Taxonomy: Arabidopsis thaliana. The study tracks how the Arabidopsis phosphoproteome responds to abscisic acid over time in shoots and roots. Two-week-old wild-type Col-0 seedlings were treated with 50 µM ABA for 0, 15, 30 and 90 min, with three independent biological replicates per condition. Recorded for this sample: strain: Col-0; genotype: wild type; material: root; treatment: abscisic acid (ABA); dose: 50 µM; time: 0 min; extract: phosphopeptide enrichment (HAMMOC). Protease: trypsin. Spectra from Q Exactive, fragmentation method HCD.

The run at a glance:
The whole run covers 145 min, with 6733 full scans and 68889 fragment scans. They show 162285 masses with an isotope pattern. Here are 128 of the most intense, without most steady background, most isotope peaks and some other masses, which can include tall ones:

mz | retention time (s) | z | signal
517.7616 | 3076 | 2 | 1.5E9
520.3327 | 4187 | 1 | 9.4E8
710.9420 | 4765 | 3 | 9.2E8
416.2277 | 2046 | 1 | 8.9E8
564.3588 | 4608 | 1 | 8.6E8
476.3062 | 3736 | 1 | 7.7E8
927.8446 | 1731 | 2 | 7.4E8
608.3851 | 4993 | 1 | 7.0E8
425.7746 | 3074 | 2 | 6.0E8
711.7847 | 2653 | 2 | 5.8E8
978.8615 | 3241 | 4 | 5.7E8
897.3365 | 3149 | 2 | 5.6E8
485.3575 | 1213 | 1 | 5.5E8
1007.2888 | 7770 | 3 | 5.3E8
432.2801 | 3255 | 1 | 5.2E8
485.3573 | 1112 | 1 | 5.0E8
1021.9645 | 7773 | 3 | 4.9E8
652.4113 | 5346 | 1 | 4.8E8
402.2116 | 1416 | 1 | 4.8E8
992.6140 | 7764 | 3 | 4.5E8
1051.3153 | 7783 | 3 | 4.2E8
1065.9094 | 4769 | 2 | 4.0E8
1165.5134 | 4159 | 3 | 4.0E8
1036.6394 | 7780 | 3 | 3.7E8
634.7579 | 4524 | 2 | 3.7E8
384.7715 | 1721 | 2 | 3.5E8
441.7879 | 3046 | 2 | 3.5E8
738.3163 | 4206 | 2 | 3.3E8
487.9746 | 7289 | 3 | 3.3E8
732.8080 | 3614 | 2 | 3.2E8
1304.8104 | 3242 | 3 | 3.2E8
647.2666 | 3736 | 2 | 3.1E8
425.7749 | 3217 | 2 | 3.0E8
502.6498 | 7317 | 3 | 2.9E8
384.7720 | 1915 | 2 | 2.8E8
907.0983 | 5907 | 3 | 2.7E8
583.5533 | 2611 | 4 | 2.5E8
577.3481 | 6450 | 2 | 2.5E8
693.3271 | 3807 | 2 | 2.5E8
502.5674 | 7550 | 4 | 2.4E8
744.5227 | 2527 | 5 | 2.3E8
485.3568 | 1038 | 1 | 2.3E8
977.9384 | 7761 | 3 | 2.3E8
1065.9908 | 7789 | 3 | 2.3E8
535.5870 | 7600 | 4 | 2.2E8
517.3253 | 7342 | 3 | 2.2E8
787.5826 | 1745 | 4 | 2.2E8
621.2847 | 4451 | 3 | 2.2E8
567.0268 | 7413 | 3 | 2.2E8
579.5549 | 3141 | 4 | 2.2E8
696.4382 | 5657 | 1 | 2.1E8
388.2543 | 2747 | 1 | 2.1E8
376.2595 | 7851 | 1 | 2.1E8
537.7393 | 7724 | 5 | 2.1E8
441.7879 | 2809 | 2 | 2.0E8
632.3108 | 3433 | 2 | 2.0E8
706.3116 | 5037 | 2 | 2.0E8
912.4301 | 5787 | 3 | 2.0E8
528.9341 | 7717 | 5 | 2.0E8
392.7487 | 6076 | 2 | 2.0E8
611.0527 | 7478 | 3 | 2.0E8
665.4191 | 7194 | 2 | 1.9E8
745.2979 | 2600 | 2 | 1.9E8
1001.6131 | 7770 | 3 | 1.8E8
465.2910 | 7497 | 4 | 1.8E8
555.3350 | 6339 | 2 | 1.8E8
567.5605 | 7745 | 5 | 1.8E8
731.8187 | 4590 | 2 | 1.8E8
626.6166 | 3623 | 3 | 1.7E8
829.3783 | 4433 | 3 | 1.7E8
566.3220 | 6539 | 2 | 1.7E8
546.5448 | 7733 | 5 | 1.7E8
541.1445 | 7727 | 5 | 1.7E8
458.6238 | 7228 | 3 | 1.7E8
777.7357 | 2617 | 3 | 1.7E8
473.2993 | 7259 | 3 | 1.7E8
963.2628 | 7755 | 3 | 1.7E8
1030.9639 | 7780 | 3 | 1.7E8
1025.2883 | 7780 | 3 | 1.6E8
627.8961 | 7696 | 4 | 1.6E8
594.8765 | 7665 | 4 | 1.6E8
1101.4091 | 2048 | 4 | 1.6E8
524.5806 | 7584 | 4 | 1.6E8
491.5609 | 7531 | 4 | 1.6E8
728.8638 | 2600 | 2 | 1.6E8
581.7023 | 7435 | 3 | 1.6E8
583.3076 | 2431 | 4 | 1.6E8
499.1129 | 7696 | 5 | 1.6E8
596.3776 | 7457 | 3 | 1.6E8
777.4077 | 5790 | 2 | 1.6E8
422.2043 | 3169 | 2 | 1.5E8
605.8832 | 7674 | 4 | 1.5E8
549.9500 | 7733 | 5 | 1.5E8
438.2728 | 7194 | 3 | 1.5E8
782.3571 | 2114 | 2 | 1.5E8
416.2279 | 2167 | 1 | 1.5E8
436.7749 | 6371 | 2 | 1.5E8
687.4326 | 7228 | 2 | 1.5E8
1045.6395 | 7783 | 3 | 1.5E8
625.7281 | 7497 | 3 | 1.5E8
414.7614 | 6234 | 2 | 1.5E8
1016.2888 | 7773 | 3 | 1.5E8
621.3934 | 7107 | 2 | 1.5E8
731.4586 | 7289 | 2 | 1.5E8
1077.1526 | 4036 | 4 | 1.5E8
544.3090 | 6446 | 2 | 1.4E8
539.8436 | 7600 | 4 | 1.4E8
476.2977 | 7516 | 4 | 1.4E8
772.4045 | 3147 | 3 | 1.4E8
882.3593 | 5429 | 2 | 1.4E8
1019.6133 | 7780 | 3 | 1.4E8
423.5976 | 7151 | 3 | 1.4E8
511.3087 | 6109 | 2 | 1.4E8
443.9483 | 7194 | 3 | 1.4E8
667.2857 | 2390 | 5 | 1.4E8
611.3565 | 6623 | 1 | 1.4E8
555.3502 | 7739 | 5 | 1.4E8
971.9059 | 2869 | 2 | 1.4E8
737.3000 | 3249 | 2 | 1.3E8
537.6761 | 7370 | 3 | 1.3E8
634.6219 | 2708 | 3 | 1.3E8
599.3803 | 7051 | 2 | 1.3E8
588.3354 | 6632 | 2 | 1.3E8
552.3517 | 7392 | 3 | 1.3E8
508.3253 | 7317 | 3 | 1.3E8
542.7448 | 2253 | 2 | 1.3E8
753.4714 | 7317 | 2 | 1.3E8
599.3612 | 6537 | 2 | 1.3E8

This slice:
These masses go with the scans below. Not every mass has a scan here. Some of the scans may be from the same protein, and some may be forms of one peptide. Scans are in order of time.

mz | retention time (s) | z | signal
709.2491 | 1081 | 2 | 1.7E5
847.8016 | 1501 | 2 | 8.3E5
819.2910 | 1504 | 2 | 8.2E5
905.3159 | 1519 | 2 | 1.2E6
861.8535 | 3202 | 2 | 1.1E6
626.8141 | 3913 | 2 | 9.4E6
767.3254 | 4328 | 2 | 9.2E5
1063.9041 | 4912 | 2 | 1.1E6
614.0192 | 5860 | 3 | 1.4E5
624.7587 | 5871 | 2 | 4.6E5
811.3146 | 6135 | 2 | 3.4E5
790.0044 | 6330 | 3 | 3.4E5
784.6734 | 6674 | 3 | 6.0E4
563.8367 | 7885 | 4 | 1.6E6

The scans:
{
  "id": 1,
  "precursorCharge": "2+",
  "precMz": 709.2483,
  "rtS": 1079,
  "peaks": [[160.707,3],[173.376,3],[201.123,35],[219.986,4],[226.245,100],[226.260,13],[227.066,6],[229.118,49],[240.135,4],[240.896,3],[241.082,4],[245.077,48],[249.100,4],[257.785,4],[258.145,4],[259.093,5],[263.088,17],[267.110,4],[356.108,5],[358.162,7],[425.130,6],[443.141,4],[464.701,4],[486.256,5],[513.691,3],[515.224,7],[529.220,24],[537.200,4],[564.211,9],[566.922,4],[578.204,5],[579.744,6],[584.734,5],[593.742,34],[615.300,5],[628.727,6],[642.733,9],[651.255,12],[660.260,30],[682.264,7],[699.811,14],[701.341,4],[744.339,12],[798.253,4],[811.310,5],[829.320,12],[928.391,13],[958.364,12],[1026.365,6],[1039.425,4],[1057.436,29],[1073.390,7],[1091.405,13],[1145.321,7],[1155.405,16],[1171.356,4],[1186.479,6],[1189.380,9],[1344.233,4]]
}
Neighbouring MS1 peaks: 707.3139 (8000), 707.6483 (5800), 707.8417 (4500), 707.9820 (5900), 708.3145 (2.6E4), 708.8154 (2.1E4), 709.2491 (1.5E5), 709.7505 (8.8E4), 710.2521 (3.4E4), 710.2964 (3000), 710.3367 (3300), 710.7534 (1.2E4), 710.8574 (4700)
Peptide: VEEKEES(ph)DEED
Certainty: very strong
Annotated peaks: 201.123 is a(2)+ | 229.118 is b(2)+ | 240.135 is int(EK-H2O) | 241.082 is int(EE-H2O) | 245.077 is y(2)-H2O+ | 258.145 is int(EK) | 259.093 is int(EE) | 263.088 is y(2)+ | 358.162 is b(3)+ | 464.701 is b(8)-H3PO4++ | 486.256 is b(4)+ | 513.691 is b(8)++ | 529.220 is b(9)-H3PO4++ | 578.204 is b(9)++ | 593.742 is b(10)-H3PO4++ | 615.300 is b(5)+ | 642.733 is b(10)++ | 660.260 is precursor-H3PO4++ | 744.339 is b(6)+ | 928.391 is b(8)-H3PO4+ | 1026.365 is b(8)+ | 1057.436 is b(9)-H3PO4+ | 1091.405 is y(9)-H3PO4+ | 1155.405 is b(9)+ | 1171.356 is y(9)-H2O+ | 1186.479 is b(10)-H3PO4+ | 1189.380 is y(9)+

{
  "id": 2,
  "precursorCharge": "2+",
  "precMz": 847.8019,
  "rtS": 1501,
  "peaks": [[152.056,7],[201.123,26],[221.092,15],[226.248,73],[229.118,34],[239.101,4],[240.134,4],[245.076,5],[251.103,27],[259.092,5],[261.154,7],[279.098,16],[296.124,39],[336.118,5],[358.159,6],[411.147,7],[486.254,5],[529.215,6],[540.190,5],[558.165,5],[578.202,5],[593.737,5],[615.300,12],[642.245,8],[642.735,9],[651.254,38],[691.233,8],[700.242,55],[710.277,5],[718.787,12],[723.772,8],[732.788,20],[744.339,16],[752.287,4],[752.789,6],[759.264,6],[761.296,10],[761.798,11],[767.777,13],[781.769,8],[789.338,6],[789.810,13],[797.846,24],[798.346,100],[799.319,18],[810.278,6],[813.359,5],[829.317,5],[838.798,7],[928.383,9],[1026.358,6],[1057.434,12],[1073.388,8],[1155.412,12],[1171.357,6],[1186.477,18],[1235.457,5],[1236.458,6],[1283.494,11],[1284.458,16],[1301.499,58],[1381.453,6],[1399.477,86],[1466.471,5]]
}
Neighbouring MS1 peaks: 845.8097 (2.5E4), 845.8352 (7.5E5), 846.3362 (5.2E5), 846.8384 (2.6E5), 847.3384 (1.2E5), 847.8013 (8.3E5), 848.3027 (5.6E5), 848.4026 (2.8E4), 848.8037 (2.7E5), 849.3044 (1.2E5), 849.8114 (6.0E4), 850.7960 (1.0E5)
Relative to scan 1, this peptide measures about 277.11 Da heavier. Shared peaks include that scan's b(3)+, b(4)+, b(5)+, b(6)+, b(8)+, b(9)+, b(9)++ and b(10)++. Shifted by that mass: scan 1's y(2)+ to 540.190 (y(5)+ here), y(9)+ to 1466.471 (y(12)+ here).
Peptide: VEEKEES(ph)DEEDYGG
Certainty: very strong
Annotated peaks: 201.123 is a(2)+ | 221.092 is int(YG) | 229.118 is b(2)+ | 245.076 is int(DE) | 251.103 is int(DY-CO) | 259.092 is int(EE) | 279.098 is int(DY) | 296.124 is y(3)+ | 336.118 is int(DYG) | 358.159 is b(3)+ | 411.147 is y(4)+ | 486.254 is b(4)+ | 529.215 is b(9)-H3PO4++ | 540.190 is y(5)+ | 578.202 is b(9)++ | 593.737 is b(10)-H3PO4++ | 615.300 is b(5)+ | 642.735 is b(10)++ | 651.254 is b(11)-H3PO4++ | 691.233 is b(11)-H2O++ | 700.242 is b(11)++ | 732.788 is b(12)-H3PO4++ | 744.339 is b(6)+ | 761.296 is b(13)-H3PO4++ | 761.798 is b(13)-H3PO4++ isotope | 781.769 is b(12)++ | 810.278 is b(13)++ | 813.359 is b(7)-H3PO4+ | 838.798 is precursor-H2O++ | 928.383 is b(8)-H3PO4+ | 1026.358 is b(8)+ | 1057.434 is b(9)-H3PO4+ | 1155.412 is b(9)+ | 1186.477 is b(10)-H3PO4+ | 1284.458 is b(10)+ | 1301.499 is b(11)-H3PO4+ | 1381.453 is b(11)-H2O+ | 1399.477 is b(11)+ | 1466.471 is y(12)+

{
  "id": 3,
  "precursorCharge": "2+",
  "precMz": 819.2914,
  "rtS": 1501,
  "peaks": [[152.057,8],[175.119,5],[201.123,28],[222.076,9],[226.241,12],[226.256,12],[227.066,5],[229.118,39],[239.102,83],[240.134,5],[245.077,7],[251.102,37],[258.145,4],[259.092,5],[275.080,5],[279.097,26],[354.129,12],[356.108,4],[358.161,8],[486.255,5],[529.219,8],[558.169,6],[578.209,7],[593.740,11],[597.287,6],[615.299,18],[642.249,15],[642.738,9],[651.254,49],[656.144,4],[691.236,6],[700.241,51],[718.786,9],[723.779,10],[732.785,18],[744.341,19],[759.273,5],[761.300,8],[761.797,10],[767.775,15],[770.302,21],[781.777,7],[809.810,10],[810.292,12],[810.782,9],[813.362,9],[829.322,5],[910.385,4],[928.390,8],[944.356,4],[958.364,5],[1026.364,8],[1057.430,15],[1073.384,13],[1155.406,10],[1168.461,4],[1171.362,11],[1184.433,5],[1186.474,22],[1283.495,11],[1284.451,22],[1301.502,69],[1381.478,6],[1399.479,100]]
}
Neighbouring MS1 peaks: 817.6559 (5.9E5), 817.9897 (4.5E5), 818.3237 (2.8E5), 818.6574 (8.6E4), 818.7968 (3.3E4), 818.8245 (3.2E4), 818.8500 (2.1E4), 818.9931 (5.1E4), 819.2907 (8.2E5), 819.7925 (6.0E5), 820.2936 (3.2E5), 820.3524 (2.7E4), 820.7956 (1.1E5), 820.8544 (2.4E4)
Against scan 2, the neutral mass is about 57.02 Da lighter. The peaks in common include that scan's b(6)+, b(8)+, b(9)+, b(9)++, b(10)+, b(11)+, b(11)++ and b(12)++. Shifted by that mass: scan 2's y(3)+ to 239.102 (y(2)+ here), y(4)+ to 354.129 (y(3)+ here).
Peptide: VEEKEES(ph)DEEDYG
Certainty: very strong
Annotated peaks: 201.123 is a(2)+ | 227.066 is int(DE-H2O) | 229.118 is b(2)+ | 239.102 is y(2)+ | 240.134 is int(EK-H2O) | 245.077 is int(DE) | 251.102 is int(DY-CO) | 258.145 is int(EK) | 259.092 is int(EE) | 279.097 is int(DY) | 354.129 is y(3)+ | 358.161 is b(3)+ | 486.255 is b(4)+ | 529.219 is b(9)-H3PO4++ | 578.209 is b(9)++ | 593.740 is b(10)-H3PO4++ | 597.287 is b(5)-H2O+ | 615.299 is b(5)+ | 651.254 is b(11)-H3PO4++ | 691.236 is b(11)-H2O++ | 700.241 is b(11)++ | 732.785 is b(12)-H3PO4++ | 744.341 is b(6)+ | 770.302 is precursor-H3PO4++ | 781.777 is b(12)++ | 810.292 is precursor-H2O++ | 810.782 is precursor-NH3++ | 813.362 is b(7)-H3PO4+ | 928.390 is b(8)-H3PO4+ | 1026.364 is b(8)+ | 1057.430 is b(9)-H3PO4+ | 1155.406 is b(9)+ | 1186.474 is b(10)-H3PO4+ | 1284.451 is b(10)+ | 1301.502 is b(11)-H3PO4+ | 1381.478 is b(11)-H2O+ | 1399.479 is b(11)+

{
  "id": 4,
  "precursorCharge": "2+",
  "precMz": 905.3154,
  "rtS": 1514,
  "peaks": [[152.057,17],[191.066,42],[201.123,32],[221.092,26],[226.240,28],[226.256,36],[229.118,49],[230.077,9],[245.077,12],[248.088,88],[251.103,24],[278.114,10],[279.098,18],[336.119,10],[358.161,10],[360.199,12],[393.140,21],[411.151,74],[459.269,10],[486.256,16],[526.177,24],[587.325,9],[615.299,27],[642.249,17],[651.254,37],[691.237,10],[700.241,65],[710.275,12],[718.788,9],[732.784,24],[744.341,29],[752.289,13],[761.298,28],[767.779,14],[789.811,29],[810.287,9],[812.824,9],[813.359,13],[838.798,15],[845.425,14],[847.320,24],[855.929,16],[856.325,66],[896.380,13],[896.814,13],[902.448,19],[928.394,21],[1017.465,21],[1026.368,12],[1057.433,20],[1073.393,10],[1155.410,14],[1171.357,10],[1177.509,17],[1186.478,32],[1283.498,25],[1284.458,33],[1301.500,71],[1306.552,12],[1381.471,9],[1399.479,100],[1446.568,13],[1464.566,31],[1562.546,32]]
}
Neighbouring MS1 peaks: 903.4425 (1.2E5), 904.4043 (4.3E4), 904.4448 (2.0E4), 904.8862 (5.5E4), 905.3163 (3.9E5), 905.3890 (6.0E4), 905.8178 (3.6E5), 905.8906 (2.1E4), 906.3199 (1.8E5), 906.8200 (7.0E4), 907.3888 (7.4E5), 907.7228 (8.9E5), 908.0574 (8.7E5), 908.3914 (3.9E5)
Compared with scan 2, the neutral mass is about 115.03 Da heavier. Recurring here: that scan's b(5)+, b(6)+, b(8)+, b(9)+, b(10)+, b(11)+, b(11)++ and b(13)++. Moved by the same mass: scan 2's y(3)+ to 411.151 (y(4)+ here), y(4)+ to 526.177 (y(5)+ here).
Peptide: VEEKEES(ph)DEEDYGGD
Certainty: very strong
Annotated peaks: 191.066 is y(2)+ | 201.123 is a(2)+ | 221.092 is int(YG) | 229.118 is b(2)+ | 230.077 is y(3)-H2O+ | 245.077 is int(DE) | 248.088 is y(3)+ | 251.103 is int(DY-CO) | 278.114 is int(YGG) | 279.098 is int(DY) | 336.119 is int(DYG) | 358.161 is b(3)+ | 393.140 is y(4)-H2O+ | 411.151 is y(4)+ | 486.256 is b(4)+ | 526.177 is y(5)+ | 615.299 is b(5)+ | 651.254 is b(11)-H3PO4++ | 691.237 is b(11)-H2O++ | 700.241 is b(11)++ | 732.784 is b(12)-H3PO4++ | 744.341 is b(6)+ | 761.298 is b(13)-H3PO4++ | 789.811 is b(14)-H3PO4++ | 810.287 is b(13)++ | 813.359 is b(7)-H3PO4+ | 838.798 is b(14)++ | 856.325 is precursor-H3PO4++ | 928.394 is b(8)-H3PO4+ | 1026.368 is b(8)+ | 1057.433 is b(9)-H3PO4+ | 1155.410 is b(9)+ | 1186.478 is b(10)-H3PO4+ | 1284.458 is b(10)+ | 1301.500 is b(11)-H3PO4+ | 1381.471 is b(11)-H2O+ | 1399.479 is b(11)+ | 1464.566 is b(12)-H3PO4+ | 1562.546 is b(12)+

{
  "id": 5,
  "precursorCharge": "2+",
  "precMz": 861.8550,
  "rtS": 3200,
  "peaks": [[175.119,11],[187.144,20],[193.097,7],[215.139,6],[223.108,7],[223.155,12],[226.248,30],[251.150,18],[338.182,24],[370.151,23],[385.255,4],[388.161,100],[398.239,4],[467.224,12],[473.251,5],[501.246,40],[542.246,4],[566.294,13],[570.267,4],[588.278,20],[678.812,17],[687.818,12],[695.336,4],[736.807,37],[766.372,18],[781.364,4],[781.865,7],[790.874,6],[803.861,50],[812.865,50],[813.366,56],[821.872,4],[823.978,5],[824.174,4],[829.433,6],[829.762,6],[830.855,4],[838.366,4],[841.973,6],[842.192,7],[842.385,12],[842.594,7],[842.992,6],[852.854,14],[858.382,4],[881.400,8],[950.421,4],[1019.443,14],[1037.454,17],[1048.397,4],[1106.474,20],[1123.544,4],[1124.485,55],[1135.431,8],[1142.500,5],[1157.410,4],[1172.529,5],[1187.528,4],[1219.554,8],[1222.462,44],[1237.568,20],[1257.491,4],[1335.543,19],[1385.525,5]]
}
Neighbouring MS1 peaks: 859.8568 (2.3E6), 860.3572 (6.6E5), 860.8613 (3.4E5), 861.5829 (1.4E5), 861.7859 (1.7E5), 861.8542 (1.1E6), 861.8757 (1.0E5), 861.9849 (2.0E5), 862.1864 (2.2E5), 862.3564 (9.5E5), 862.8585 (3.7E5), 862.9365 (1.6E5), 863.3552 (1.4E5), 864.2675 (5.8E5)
Peptide: SYHISSS(ph)DAEVEYR
Certainty: strong
Annotated peaks: 175.119 is y(1)+ | 223.108 is a(2)+ | 223.155 is int(HI-CO) | 251.150 is int(HI) | 338.182 is y(2)+ | 370.151 is b(3)-H2O+ | 388.161 is b(3)+ | 467.224 is y(3)+ | 473.251 is a(4)+ | 501.246 is b(4)+ | 566.294 is y(4)+ | 570.267 is b(5)-H2O+ | 588.278 is b(5)+ | 687.818 is y(12)-H3PO4++ | 695.336 is y(5)+ | 736.807 is y(12)++ | 766.372 is y(6)+ | 812.865 is precursor-H3PO4++ | 813.366 is precursor-H3PO4++ isotope | 852.854 is precursor-H2O++ | 881.400 is y(7)+ | 950.421 is y(8)-H3PO4+ | 1037.454 is y(9)-H3PO4+ | 1048.397 is y(8)+ | 1124.485 is y(10)-H3PO4+ | 1135.431 is y(9)+ | 1157.410 is b(10)+ | 1222.462 is y(10)+ | 1237.568 is y(11)-H3PO4+ | 1335.543 is y(11)+ | 1385.525 is b(12)+

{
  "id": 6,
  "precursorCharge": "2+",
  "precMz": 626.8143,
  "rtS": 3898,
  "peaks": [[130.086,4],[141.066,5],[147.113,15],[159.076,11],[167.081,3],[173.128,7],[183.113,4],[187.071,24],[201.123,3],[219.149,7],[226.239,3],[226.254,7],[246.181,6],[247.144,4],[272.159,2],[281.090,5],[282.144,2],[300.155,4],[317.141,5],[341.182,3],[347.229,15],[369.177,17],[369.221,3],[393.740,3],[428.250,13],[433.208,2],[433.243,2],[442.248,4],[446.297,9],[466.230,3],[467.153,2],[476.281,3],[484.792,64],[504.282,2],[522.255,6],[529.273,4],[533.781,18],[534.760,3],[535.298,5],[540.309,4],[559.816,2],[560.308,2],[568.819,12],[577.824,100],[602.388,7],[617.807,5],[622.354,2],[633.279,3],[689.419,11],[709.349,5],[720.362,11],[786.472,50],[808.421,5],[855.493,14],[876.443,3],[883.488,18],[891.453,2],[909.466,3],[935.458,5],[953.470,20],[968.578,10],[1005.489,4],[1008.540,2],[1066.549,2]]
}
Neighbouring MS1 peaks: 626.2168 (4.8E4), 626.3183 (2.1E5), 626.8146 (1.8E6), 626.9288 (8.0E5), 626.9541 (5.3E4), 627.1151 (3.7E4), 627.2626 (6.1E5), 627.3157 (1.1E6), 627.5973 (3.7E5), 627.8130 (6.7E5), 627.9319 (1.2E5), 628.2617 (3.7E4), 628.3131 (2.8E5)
Peptide: GEIS(ph)PSGVVTVK
Certainty: very strong
Annotated peaks: 130.086 is y(1)-NH3+ | 147.113 is y(1)+ | 159.076 is a(2)+ | 173.128 is int(VT-CO) | 183.113 is int(VT-H2O) | 187.071 is b(2)+ | 201.123 is int(VT) | 246.181 is y(2)+ | 272.159 is a(3)+ | 281.090 is int(IS(ph)) | 282.144 is b(3)-H2O+ | 300.155 is b(3)+ | 341.182 is int(PSGV) | 347.229 is y(3)+ | 369.177 is b(4)-H3PO4+ | 393.740 is y(8)++ | 428.250 is y(9)-H3PO4++ | 446.297 is y(4)+ | 466.230 is b(5)-H3PO4+ | 467.153 is b(4)+ | 484.792 is y(10)-H3PO4++ | 533.781 is y(10)++ | 577.824 is precursor-H3PO4++ | 602.388 is y(6)+ | 617.807 is precursor-H2O++ | 689.419 is y(7)+ | 709.349 is b(8)-H3PO4+ | 786.472 is y(8)+ | 808.421 is b(9)-H3PO4+ | 855.493 is y(9)-H3PO4+ | 909.466 is b(10)-H3PO4+ | 935.458 is y(9)-H2O+ | 953.470 is y(9)+ | 968.578 is y(10)-H3PO4+ | 1008.540 is b(11)-H3PO4+ | 1066.549 is y(10)+

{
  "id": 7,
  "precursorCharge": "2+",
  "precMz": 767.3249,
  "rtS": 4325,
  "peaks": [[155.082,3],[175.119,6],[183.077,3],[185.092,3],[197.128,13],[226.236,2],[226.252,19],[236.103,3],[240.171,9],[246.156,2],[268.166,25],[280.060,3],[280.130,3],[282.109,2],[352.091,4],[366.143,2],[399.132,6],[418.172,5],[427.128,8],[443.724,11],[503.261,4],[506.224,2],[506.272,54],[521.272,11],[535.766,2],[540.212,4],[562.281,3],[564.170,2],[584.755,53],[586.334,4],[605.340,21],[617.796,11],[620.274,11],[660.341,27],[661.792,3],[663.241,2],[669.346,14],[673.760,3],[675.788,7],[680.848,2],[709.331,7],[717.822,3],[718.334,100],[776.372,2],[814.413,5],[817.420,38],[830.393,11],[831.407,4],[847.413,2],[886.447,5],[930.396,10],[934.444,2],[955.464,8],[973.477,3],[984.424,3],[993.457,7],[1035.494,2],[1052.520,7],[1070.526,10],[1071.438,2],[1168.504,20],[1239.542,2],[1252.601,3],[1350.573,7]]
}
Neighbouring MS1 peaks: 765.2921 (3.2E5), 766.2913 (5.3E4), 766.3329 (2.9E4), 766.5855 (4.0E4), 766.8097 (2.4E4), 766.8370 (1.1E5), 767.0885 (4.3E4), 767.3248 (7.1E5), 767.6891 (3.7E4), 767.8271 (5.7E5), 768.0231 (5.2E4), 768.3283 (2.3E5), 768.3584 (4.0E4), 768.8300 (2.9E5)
Peptide: LT(ph)APSS(ph)PDVPYAR
Certainty: very strong
Annotated peaks: 175.119 is y(1)+ | 185.092 is int(PS) | 197.128 is b(2)-H3PO4+ | 246.156 is y(2)+ | 268.166 is b(3)-H3PO4+ | 352.091 is int(PSS(ph)) | 366.143 is b(3)+ | 443.724 is y(8)-H3PO4++ | 506.272 is y(4)+ | 535.766 is y(10)-H3PO4++ | 564.170 is int(PSS(ph)PD) | 584.755 is y(10)++ | 605.340 is y(5)+ | 620.274 is y(11)++ | 661.792 is y(12)-H3PO4++ | 663.241 is int(PSS(ph)PDV) | 718.334 is precursor-H3PO4++ | 817.420 is y(7)+ | 886.447 is y(8)-H3PO4+ | 930.396 is b(9)-H3PO4+ | 973.477 is y(9)-H3PO4+ | 984.424 is y(8)+ | 1070.526 is y(10)-H3PO4+ | 1168.504 is y(10)+ | 1239.542 is y(11)+

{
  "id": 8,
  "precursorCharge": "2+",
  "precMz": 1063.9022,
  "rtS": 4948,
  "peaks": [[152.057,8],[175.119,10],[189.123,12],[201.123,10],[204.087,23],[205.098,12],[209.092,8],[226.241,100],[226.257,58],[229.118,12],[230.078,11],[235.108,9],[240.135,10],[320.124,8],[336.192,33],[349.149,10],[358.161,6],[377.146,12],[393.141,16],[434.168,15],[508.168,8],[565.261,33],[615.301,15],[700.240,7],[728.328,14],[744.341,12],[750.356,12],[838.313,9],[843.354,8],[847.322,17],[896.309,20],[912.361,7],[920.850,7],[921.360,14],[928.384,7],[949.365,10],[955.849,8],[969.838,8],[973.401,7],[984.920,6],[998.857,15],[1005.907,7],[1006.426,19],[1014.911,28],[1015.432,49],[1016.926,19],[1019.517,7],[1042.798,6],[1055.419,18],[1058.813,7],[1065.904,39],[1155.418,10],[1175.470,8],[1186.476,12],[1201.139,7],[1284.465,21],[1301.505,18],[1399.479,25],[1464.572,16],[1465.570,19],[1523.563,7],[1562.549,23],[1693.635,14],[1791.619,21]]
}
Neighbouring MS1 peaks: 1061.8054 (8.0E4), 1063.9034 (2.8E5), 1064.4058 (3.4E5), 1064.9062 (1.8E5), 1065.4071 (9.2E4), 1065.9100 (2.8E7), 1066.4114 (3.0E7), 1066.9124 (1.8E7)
Against scan 4, the neutral mass is about 317.17 Da heavier. The peaks in common include scan 4's b(3)+, b(5)+, b(6)+, b(9)+, b(10)+, b(11)+, b(11)++ and b(12)+. Moved by the same mass: scan 4's y(3)+ to 565.261 (y(6)+ here), y(4)+ to 728.328 (y(7)+ here), y(5)+ to 843.354 (y(8)+ here).
Peptide: VEEKEES(ph)DEEDYGGDFGL
Certainty: very strong
Annotated peaks: 189.123 is y(2)+ | 201.123 is a(2)+ | 205.098 is int(FG) | 229.118 is b(2)+ | 230.078 is int(GGD) | 320.124 is int(GDF) | 336.192 is y(3)+ | 358.161 is b(3)+ | 377.146 is int(GGDF) | 393.141 is int(DYGG) | 565.261 is y(6)+ | 615.301 is b(5)+ | 700.240 is b(11)++ | 728.328 is y(7)+ | 744.341 is b(6)+ | 843.354 is y(8)+ | 847.322 is b(15)-H3PO4++ | 896.309 is b(15)++ | 920.850 is b(16)-H3PO4++ | 921.360 is b(16)-H3PO4++ isotope | 928.384 is b(8)-H3PO4+ | 949.365 is b(17)-H3PO4++ | 969.838 is b(16)++ | 1014.911 is precursor-H3PO4++ | 1155.418 is b(9)+ | 1186.476 is b(10)-H3PO4+ | 1284.465 is b(10)+ | 1301.505 is b(11)-H3PO4+ | 1399.479 is b(11)+ | 1464.572 is b(12)-H3PO4+ | 1465.570 is b(12)-H3PO4+ isotope | 1562.549 is b(12)+ | 1693.635 is b(15)-H3PO4+ | 1791.619 is b(15)+

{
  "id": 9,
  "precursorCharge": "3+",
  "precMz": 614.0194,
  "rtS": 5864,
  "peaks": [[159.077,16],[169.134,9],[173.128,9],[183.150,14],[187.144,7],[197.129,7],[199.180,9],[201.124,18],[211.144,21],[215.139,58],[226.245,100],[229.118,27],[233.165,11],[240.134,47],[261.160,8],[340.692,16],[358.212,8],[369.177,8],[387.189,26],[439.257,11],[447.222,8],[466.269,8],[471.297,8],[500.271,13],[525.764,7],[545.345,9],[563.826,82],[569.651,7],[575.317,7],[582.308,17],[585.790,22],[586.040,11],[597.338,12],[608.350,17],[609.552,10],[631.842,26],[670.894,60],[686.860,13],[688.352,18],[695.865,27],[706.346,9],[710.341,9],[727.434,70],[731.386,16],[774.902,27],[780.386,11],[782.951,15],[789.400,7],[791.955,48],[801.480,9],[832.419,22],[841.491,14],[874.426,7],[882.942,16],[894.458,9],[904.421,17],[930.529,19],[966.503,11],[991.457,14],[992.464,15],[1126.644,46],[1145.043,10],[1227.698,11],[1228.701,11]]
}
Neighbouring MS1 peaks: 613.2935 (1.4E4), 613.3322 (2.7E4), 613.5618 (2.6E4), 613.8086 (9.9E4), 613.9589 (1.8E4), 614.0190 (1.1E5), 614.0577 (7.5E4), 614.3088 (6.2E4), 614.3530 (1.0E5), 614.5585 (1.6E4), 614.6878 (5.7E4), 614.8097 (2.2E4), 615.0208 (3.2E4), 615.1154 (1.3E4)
Peptide: GTVEIITPVELIKQGDK
Certainty: very strong
Annotated peaks: 159.077 is b(2)+ | 169.134 is int(PV-CO) | 173.128 is int(TV-CO) | 187.144 is int(IT-CO) | 197.129 is int(PV) | 201.124 is int(TV) | 215.139 is int(IT) | 229.118 is int(VE) | 240.134 is b(3)-H2O+ | 369.177 is b(4)-H2O+ | 387.189 is b(4)+ | 439.257 is int(PVEL) | 447.222 is y(4)+ | 500.271 is b(5)+ | 563.826 is y(10)++ | 575.317 is y(5)+ | 608.350 is precursor-NH3+++ | 670.894 is y(12)++ | 727.434 is y(13)++ | 782.951 is y(14)-H2O++ | 791.955 is y(14)++ | 801.480 is y(7)+ | 841.491 is y(15)++ | 930.529 is y(8)+ | 1126.644 is y(10)+ | 1227.698 is y(11)+ | 1228.701 is y(11)+ isotope
Likely co-fragmented peptide: LPLFGC(cam)TDSAQVLKEVEEC(cam)KK (4+), giving 211.144 is b(2)+ | 471.297 is b(4)+ | 688.352 is b(6)+ | 789.400 is b(7)+ | 904.421 is b(8)+ | 991.457 is b(9)+

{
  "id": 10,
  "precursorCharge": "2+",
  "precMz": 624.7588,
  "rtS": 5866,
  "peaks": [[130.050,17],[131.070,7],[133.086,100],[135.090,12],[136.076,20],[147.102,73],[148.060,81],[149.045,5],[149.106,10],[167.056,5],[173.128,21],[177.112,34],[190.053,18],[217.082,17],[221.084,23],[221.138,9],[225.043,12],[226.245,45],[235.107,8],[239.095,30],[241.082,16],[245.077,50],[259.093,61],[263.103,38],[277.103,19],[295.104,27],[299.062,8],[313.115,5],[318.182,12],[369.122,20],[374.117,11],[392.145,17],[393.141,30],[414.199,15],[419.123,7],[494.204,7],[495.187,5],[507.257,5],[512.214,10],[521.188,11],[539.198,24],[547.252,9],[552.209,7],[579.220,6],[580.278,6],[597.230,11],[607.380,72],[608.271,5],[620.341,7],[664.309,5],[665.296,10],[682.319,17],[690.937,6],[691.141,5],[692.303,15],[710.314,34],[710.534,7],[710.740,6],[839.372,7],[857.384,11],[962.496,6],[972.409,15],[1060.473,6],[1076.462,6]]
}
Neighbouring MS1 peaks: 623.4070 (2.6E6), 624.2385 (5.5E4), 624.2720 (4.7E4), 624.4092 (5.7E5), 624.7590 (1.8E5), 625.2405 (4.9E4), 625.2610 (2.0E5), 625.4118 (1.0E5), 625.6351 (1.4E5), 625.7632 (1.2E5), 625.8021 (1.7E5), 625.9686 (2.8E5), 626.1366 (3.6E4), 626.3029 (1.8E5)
Peptide: YGGDFGLFDEE
Certainty: very strong
Annotated peaks: 130.050 is y(1)-H2O+ | 136.076 is immonium Y | 148.060 is y(1)+ | 259.093 is y(2)-H2O+ | 277.103 is y(2)+ | 318.182 is int(FGL) | 374.117 is y(3)-H2O+ | 392.145 is int(FDE) | 393.141 is b(4)+ | 521.188 is y(4)-H2O+ | 539.198 is y(4)+ | 579.220 is b(6)-H2O+ | 597.230 is b(6)+ | 682.319 is a(7)+ | 692.303 is b(7)-H2O+ | 710.314 is b(7)+ | 839.372 is b(8)-H2O+ | 857.384 is b(8)+ | 972.409 is b(9)+

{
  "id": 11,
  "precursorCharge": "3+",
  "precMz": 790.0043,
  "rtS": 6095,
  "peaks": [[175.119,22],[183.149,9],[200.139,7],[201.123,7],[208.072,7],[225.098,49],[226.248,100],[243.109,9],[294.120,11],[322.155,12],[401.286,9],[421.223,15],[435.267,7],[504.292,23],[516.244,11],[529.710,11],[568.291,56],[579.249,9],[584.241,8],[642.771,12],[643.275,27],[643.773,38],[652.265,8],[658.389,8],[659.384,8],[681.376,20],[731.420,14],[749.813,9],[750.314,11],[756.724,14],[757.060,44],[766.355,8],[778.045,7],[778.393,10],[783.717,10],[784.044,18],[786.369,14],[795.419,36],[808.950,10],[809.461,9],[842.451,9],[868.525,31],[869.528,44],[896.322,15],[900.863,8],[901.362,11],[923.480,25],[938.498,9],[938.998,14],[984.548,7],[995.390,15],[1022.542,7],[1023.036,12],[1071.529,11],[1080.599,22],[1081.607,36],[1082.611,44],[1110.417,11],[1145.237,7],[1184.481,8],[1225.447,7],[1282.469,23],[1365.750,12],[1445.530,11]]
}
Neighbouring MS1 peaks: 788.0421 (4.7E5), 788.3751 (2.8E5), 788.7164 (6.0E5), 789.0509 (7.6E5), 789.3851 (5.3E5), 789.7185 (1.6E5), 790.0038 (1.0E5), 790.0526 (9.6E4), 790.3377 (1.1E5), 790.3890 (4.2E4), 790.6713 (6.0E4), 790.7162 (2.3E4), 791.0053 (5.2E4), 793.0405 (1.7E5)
Peptide: (ac)-MES(ph)PKSNVDDGYQNIFVM(ox)R
Certainty: strong
Runners-up: (ac)-MESPKS(ph)NVDDGYQNIFVM(ox)R (very weak)
The doubt is over which residue is modified.
Annotated peaks under the best match: 175.119 is y(1)+ | 322.155 is y(2)+ | 421.223 is y(3)+ | 504.292 is y(4)-CH4SO+ | 568.291 is y(4)+ | 681.376 is y(5)+ | 731.420 is y(6)-CH4SO+ | 778.393 is y(6)-NH3+ | 795.419 is y(6)+ | 896.322 is b(7)+ | 900.863 is b(15)++ | 901.362 is b(15)++ isotope | 923.480 is y(7)+ | 995.390 is b(8)+ | 1022.542 is y(8)-CH4SO+ | 1110.417 is b(9)+ | 1184.481 is b(11)-H3PO4+ | 1225.447 is b(10)+ | 1282.469 is b(11)+ | 1445.530 is b(12)+

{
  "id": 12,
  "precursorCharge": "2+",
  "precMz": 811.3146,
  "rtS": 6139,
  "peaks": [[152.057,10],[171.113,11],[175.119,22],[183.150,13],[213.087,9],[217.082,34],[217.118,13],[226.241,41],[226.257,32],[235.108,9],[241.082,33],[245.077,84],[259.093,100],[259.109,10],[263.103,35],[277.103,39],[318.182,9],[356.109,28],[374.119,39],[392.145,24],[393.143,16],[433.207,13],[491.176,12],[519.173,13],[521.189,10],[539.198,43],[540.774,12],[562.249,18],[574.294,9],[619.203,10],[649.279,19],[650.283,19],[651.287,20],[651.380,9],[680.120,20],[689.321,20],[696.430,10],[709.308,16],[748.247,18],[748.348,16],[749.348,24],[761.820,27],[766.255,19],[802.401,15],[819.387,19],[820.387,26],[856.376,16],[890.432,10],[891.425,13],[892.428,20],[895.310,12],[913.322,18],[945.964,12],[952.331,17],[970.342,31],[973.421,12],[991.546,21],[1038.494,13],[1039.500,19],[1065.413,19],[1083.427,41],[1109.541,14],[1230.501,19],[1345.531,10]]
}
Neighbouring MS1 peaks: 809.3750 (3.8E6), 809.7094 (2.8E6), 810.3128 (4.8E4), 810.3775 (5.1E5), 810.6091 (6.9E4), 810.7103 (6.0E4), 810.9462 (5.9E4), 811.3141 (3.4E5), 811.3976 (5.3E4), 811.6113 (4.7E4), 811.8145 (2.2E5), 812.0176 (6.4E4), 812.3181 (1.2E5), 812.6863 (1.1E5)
Compared with scan 10, the neutral mass is about 373.11 Da heavier. The peaks in common include scan 10's y(2)+ and y(4)+. Shifted by that mass: that scan's b(4)+ to 766.255 (b(7)+ here), b(6)+ to 970.342 (b(9)+ here), b(7)+ to 1083.427 (b(10)+ here), b(8)+ to 1230.501 (b(11)+ here), b(9)+ to 1345.531 (b(12)+ here).
Peptide: EEDYGGDFGLFDEE
Certainty: very strong
Annotated peaks: 241.082 is b(2)-H2O+ | 259.093 is b(2)+ | 277.103 is y(2)+ | 318.182 is int(FGL) | 356.109 is b(3)-H2O+ | 374.119 is b(3)+ | 392.145 is int(FDE) | 393.143 is int(DYGG) | 433.207 is int(DFGL) | 519.173 is b(4)-H2O+ | 521.189 is y(4)-H2O+ | 539.198 is y(4)+ | 709.308 is y(6)+ | 748.247 is b(7)-H2O+ | 766.255 is b(7)+ | 856.376 is y(7)+ | 895.310 is b(8)-H2O+ | 913.322 is b(8)+ | 952.331 is b(9)-H2O+ | 970.342 is b(9)+ | 1065.413 is b(10)-H2O+ | 1083.427 is b(10)+ | 1230.501 is b(11)+ | 1345.531 is b(12)+

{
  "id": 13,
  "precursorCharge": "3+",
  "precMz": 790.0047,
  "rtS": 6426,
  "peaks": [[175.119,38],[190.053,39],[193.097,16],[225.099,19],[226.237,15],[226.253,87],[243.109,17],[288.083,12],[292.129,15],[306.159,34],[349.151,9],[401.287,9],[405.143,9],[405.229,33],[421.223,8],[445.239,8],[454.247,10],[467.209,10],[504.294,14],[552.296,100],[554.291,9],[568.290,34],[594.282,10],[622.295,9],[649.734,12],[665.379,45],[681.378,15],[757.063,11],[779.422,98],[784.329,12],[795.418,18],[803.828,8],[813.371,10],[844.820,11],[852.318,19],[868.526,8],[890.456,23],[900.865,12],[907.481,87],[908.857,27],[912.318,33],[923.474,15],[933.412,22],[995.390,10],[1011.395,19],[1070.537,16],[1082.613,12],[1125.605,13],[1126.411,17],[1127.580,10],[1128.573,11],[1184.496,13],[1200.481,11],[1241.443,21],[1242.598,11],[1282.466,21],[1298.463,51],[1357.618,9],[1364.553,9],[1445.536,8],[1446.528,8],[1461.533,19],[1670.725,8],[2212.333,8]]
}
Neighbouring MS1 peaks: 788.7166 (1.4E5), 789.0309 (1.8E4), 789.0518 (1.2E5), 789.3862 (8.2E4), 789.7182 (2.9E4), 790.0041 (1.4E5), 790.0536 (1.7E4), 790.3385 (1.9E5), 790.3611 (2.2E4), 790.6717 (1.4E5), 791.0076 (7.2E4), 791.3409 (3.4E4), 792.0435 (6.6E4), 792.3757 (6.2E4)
Peptide: (ac)-M(ox)ES(ph)PKSNVDDGYQNIFVMR
Certainty: moderate
Runners-up: (ac)-M(ox)ESPKS(ph)NVDDGYQNIFVMR (very weak)
The doubt is over which residue is modified.
Annotated peaks under the best match: 175.119 is y(1)+ | 190.053 is b(1)+ | 243.109 is int(QN) | 288.083 is int(DDG) | 292.129 is int(YQ) | 306.159 is y(2)+ | 349.151 is int(GYQ) | 405.229 is y(3)+ | 454.247 is y(7)++ | 552.296 is y(4)+ | 649.734 is b(11)++ | 665.379 is y(5)+ | 779.422 is y(6)+ | 784.329 is precursor-NH3+++ | 852.318 is b(14)++ | 890.456 is y(7)-NH3+ | 907.481 is y(7)+ | 908.857 is b(15)++ | 912.318 is b(7)+ | 933.412 is b(16)-H3PO4++ | 1011.395 is b(8)+ | 1070.537 is y(8)+ | 1126.411 is b(9)+ | 1184.496 is precursor++ | 1200.481 is b(11)-H3PO4+ | 1241.443 is b(10)+ | 1242.598 is y(10)+ | 1298.463 is b(11)+ | 1357.618 is y(11)+ | 1461.533 is b(12)+

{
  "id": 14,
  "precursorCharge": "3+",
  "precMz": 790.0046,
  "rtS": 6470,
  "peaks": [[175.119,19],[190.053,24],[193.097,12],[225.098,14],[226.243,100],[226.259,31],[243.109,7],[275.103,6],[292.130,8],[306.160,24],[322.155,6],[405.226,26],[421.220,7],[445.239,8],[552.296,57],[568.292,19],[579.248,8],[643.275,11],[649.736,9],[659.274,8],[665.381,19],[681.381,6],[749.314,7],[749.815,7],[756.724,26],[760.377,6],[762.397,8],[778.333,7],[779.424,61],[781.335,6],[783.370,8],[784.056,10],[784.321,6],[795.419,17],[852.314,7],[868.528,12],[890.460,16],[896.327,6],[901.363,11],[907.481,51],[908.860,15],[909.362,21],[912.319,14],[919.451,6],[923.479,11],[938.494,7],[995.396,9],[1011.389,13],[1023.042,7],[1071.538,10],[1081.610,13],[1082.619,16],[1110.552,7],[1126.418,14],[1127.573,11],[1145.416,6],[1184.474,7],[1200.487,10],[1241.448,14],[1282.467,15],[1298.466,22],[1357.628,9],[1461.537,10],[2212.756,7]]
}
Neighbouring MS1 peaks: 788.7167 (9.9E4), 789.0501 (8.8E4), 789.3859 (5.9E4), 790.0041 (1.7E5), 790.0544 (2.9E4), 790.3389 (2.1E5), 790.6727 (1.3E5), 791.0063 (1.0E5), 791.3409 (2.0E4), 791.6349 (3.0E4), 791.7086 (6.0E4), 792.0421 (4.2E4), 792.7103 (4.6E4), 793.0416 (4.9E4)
Peptide: (ac)-M(ox)ES(ph)PKSNVDDGYQNIFVMR
Certainty: strong
Runners-up: (ac)-M(ox)ESPKS(ph)NVDDGYQNIFVMR (very weak)
The doubt is over which residue is modified.
Annotated peaks under the best match: 175.119 is y(1)+ | 190.053 is b(1)+ | 243.109 is int(QN) | 292.130 is int(YQ) | 306.160 is y(2)+ | 405.226 is y(3)+ | 552.296 is y(4)+ | 649.736 is b(11)++ | 665.381 is y(5)+ | 762.397 is y(6)-NH3+ | 779.424 is y(6)+ | 784.321 is precursor-NH3+++ | 852.314 is b(14)++ | 890.460 is y(7)-NH3+ | 907.481 is y(7)+ | 908.860 is b(15)++ | 909.362 is b(15)++ isotope | 912.319 is b(7)+ | 1011.389 is b(8)+ | 1110.552 is y(9)-NH3+ | 1126.418 is b(9)+ | 1127.573 is y(9)+ | 1200.487 is b(11)-H3PO4+ | 1241.448 is b(10)+ | 1298.466 is b(11)+ | 1357.628 is y(11)+ | 1461.537 is b(12)+

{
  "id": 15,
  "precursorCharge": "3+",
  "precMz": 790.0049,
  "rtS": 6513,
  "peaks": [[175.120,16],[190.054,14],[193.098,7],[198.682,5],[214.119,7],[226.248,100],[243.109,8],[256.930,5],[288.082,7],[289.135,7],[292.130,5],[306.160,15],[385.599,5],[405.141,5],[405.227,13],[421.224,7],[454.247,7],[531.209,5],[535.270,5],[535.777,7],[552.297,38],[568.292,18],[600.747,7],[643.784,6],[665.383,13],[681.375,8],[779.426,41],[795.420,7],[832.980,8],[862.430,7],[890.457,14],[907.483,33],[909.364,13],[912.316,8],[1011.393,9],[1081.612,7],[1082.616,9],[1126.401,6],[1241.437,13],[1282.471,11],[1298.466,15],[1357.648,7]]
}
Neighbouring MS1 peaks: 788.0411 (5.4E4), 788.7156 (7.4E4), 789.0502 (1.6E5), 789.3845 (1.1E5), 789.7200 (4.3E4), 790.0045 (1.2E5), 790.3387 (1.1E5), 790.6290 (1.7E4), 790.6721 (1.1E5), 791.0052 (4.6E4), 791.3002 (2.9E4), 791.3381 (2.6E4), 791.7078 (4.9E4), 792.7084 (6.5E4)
The same precursor as scan 14. Recurring here: that scan's b(11)+, y(1)+, y(2)+, y(3)+, y(4)+, y(5)+, y(6)+ and y(7)+.
Peptide: (ac)-M(ox)ES(ph)PKSNVDDGYQNIFVMR
Certainty: strong
Runners-up: (ac)-M(ox)ESPKS(ph)NVDDGYQNIFVMR (very weak)
The doubt is over which residue is modified.
Annotated peaks under the best match: 175.120 is y(1)+ | 190.054 is b(1)+ | 214.119 is int(NV) | 243.109 is int(QN) | 288.082 is int(DDG) | 289.135 is y(2)-NH3+ | 292.130 is int(YQ) | 306.160 is y(2)+ | 405.227 is y(3)+ | 454.247 is y(7)++ | 535.270 is y(4)-NH3+ | 535.777 is y(8)++ | 552.297 is y(4)+ | 600.747 is b(11)-H3PO4++ | 665.383 is y(5)+ | 779.426 is y(6)+ | 890.457 is y(7)-NH3+ | 907.483 is y(7)+ | 912.316 is b(7)+ | 1011.393 is b(8)+ | 1126.401 is b(9)+ | 1241.437 is b(10)+ | 1298.466 is b(11)+

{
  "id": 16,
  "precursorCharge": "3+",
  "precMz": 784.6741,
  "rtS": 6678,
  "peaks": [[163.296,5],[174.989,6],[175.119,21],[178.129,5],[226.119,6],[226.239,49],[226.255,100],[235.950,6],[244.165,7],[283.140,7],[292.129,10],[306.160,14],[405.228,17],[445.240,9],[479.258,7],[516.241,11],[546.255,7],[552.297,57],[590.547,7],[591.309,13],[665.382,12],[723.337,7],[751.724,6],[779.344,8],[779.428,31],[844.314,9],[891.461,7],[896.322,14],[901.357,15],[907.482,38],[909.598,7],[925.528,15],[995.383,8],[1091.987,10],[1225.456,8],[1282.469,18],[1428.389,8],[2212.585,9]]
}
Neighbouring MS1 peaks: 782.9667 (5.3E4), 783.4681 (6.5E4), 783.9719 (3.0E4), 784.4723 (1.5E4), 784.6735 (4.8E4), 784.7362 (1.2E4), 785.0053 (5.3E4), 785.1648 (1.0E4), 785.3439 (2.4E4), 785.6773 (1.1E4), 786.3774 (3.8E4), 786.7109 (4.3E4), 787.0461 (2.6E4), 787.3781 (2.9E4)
Against scan 11, this peptide measures about 15.99 Da lighter. The peaks in common include scan 11's b(7)+, b(8)+, b(10)+, b(11)+ and y(1)+. Moved by the same mass: that scan's y(2)+ to 306.160, y(3)+ to 405.228, y(4)+ to 552.297, y(5)+ to 665.382, y(6)+ to 779.428.
Peptide: (ac)-MES(ph)PKSNVDDGYQNIFVMR
Certainty: strong
Runners-up: (ac)-MESPKS(ph)NVDDGYQNIFVMR (very weak)
The doubt is over which residue is modified.
Annotated peaks under the best match: 175.119 is y(1)+ | 292.129 is int(YQ) | 306.160 is y(2)+ | 405.228 is y(3)+ | 552.297 is y(4)+ | 665.382 is y(5)+ | 779.428 is y(6)+ | 844.314 is b(14)++ | 896.322 is b(7)+ | 907.482 is y(7)+ | 995.383 is b(8)+ | 1225.456 is b(10)+ | 1282.469 is b(11)+

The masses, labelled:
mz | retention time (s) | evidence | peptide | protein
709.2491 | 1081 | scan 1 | VEEKEES(ph)DEED | RPP0B
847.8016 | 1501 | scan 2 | VEEKEES(ph)DEEDYGG | RPP0B
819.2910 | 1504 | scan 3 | VEEKEES(ph)DEEDYG | RPP0B
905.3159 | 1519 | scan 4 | VEEKEES(ph)DEEDYGGD | RPP0B
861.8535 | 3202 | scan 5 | SYHISSS(ph)DAEVEYR | At1g76660
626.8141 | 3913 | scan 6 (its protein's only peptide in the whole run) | GEIS(ph)PSGVVTVK | AHL6 (rests on one peptide)
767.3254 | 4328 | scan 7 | LT(ph)APSS(ph)PDVPYAR | At1g76660
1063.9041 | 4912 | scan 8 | VEEKEES(ph)DEEDYGGDFGL | RPP0B
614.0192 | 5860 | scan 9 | GTVEIITPVELIKQGDK | RPP0B (or a close relative)
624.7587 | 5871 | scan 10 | YGGDFGLFDEE | RPP0B
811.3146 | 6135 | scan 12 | EEDYGGDFGLFDEE | RPP0B
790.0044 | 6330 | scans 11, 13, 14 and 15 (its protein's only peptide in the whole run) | (ac)-M(ox)ES(ph)PKSNVDDGYQNIFVMR (site uncertain) | Phosphoglycerate mutase family protein (A0A1I9LN21) (rests on one peptide)
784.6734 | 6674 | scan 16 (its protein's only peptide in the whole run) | (ac)-MES(ph)PKSNVDDGYQNIFVMR (site uncertain) | Phosphoglycerate mutase family protein (A0A1I9LN21) (rests on one peptide)
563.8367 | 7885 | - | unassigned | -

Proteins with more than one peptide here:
- Scans 1, 2, 3, 4, 8, 9, 10 and 12: 8 peptides of Large ribosomal subunit protein uL10y (RPP0B, Q42112). These scans cover residues 152-168 and 299-320 of its 320 residues. 1 of the peptides could also come from a close relative.
- Scans 5 and 7: 2 peptides of Uncharacterized protein At1g76660 (At1g76660, Q9SRE5). These scans cover residues 147-159 and 402-415 of its 431 residues.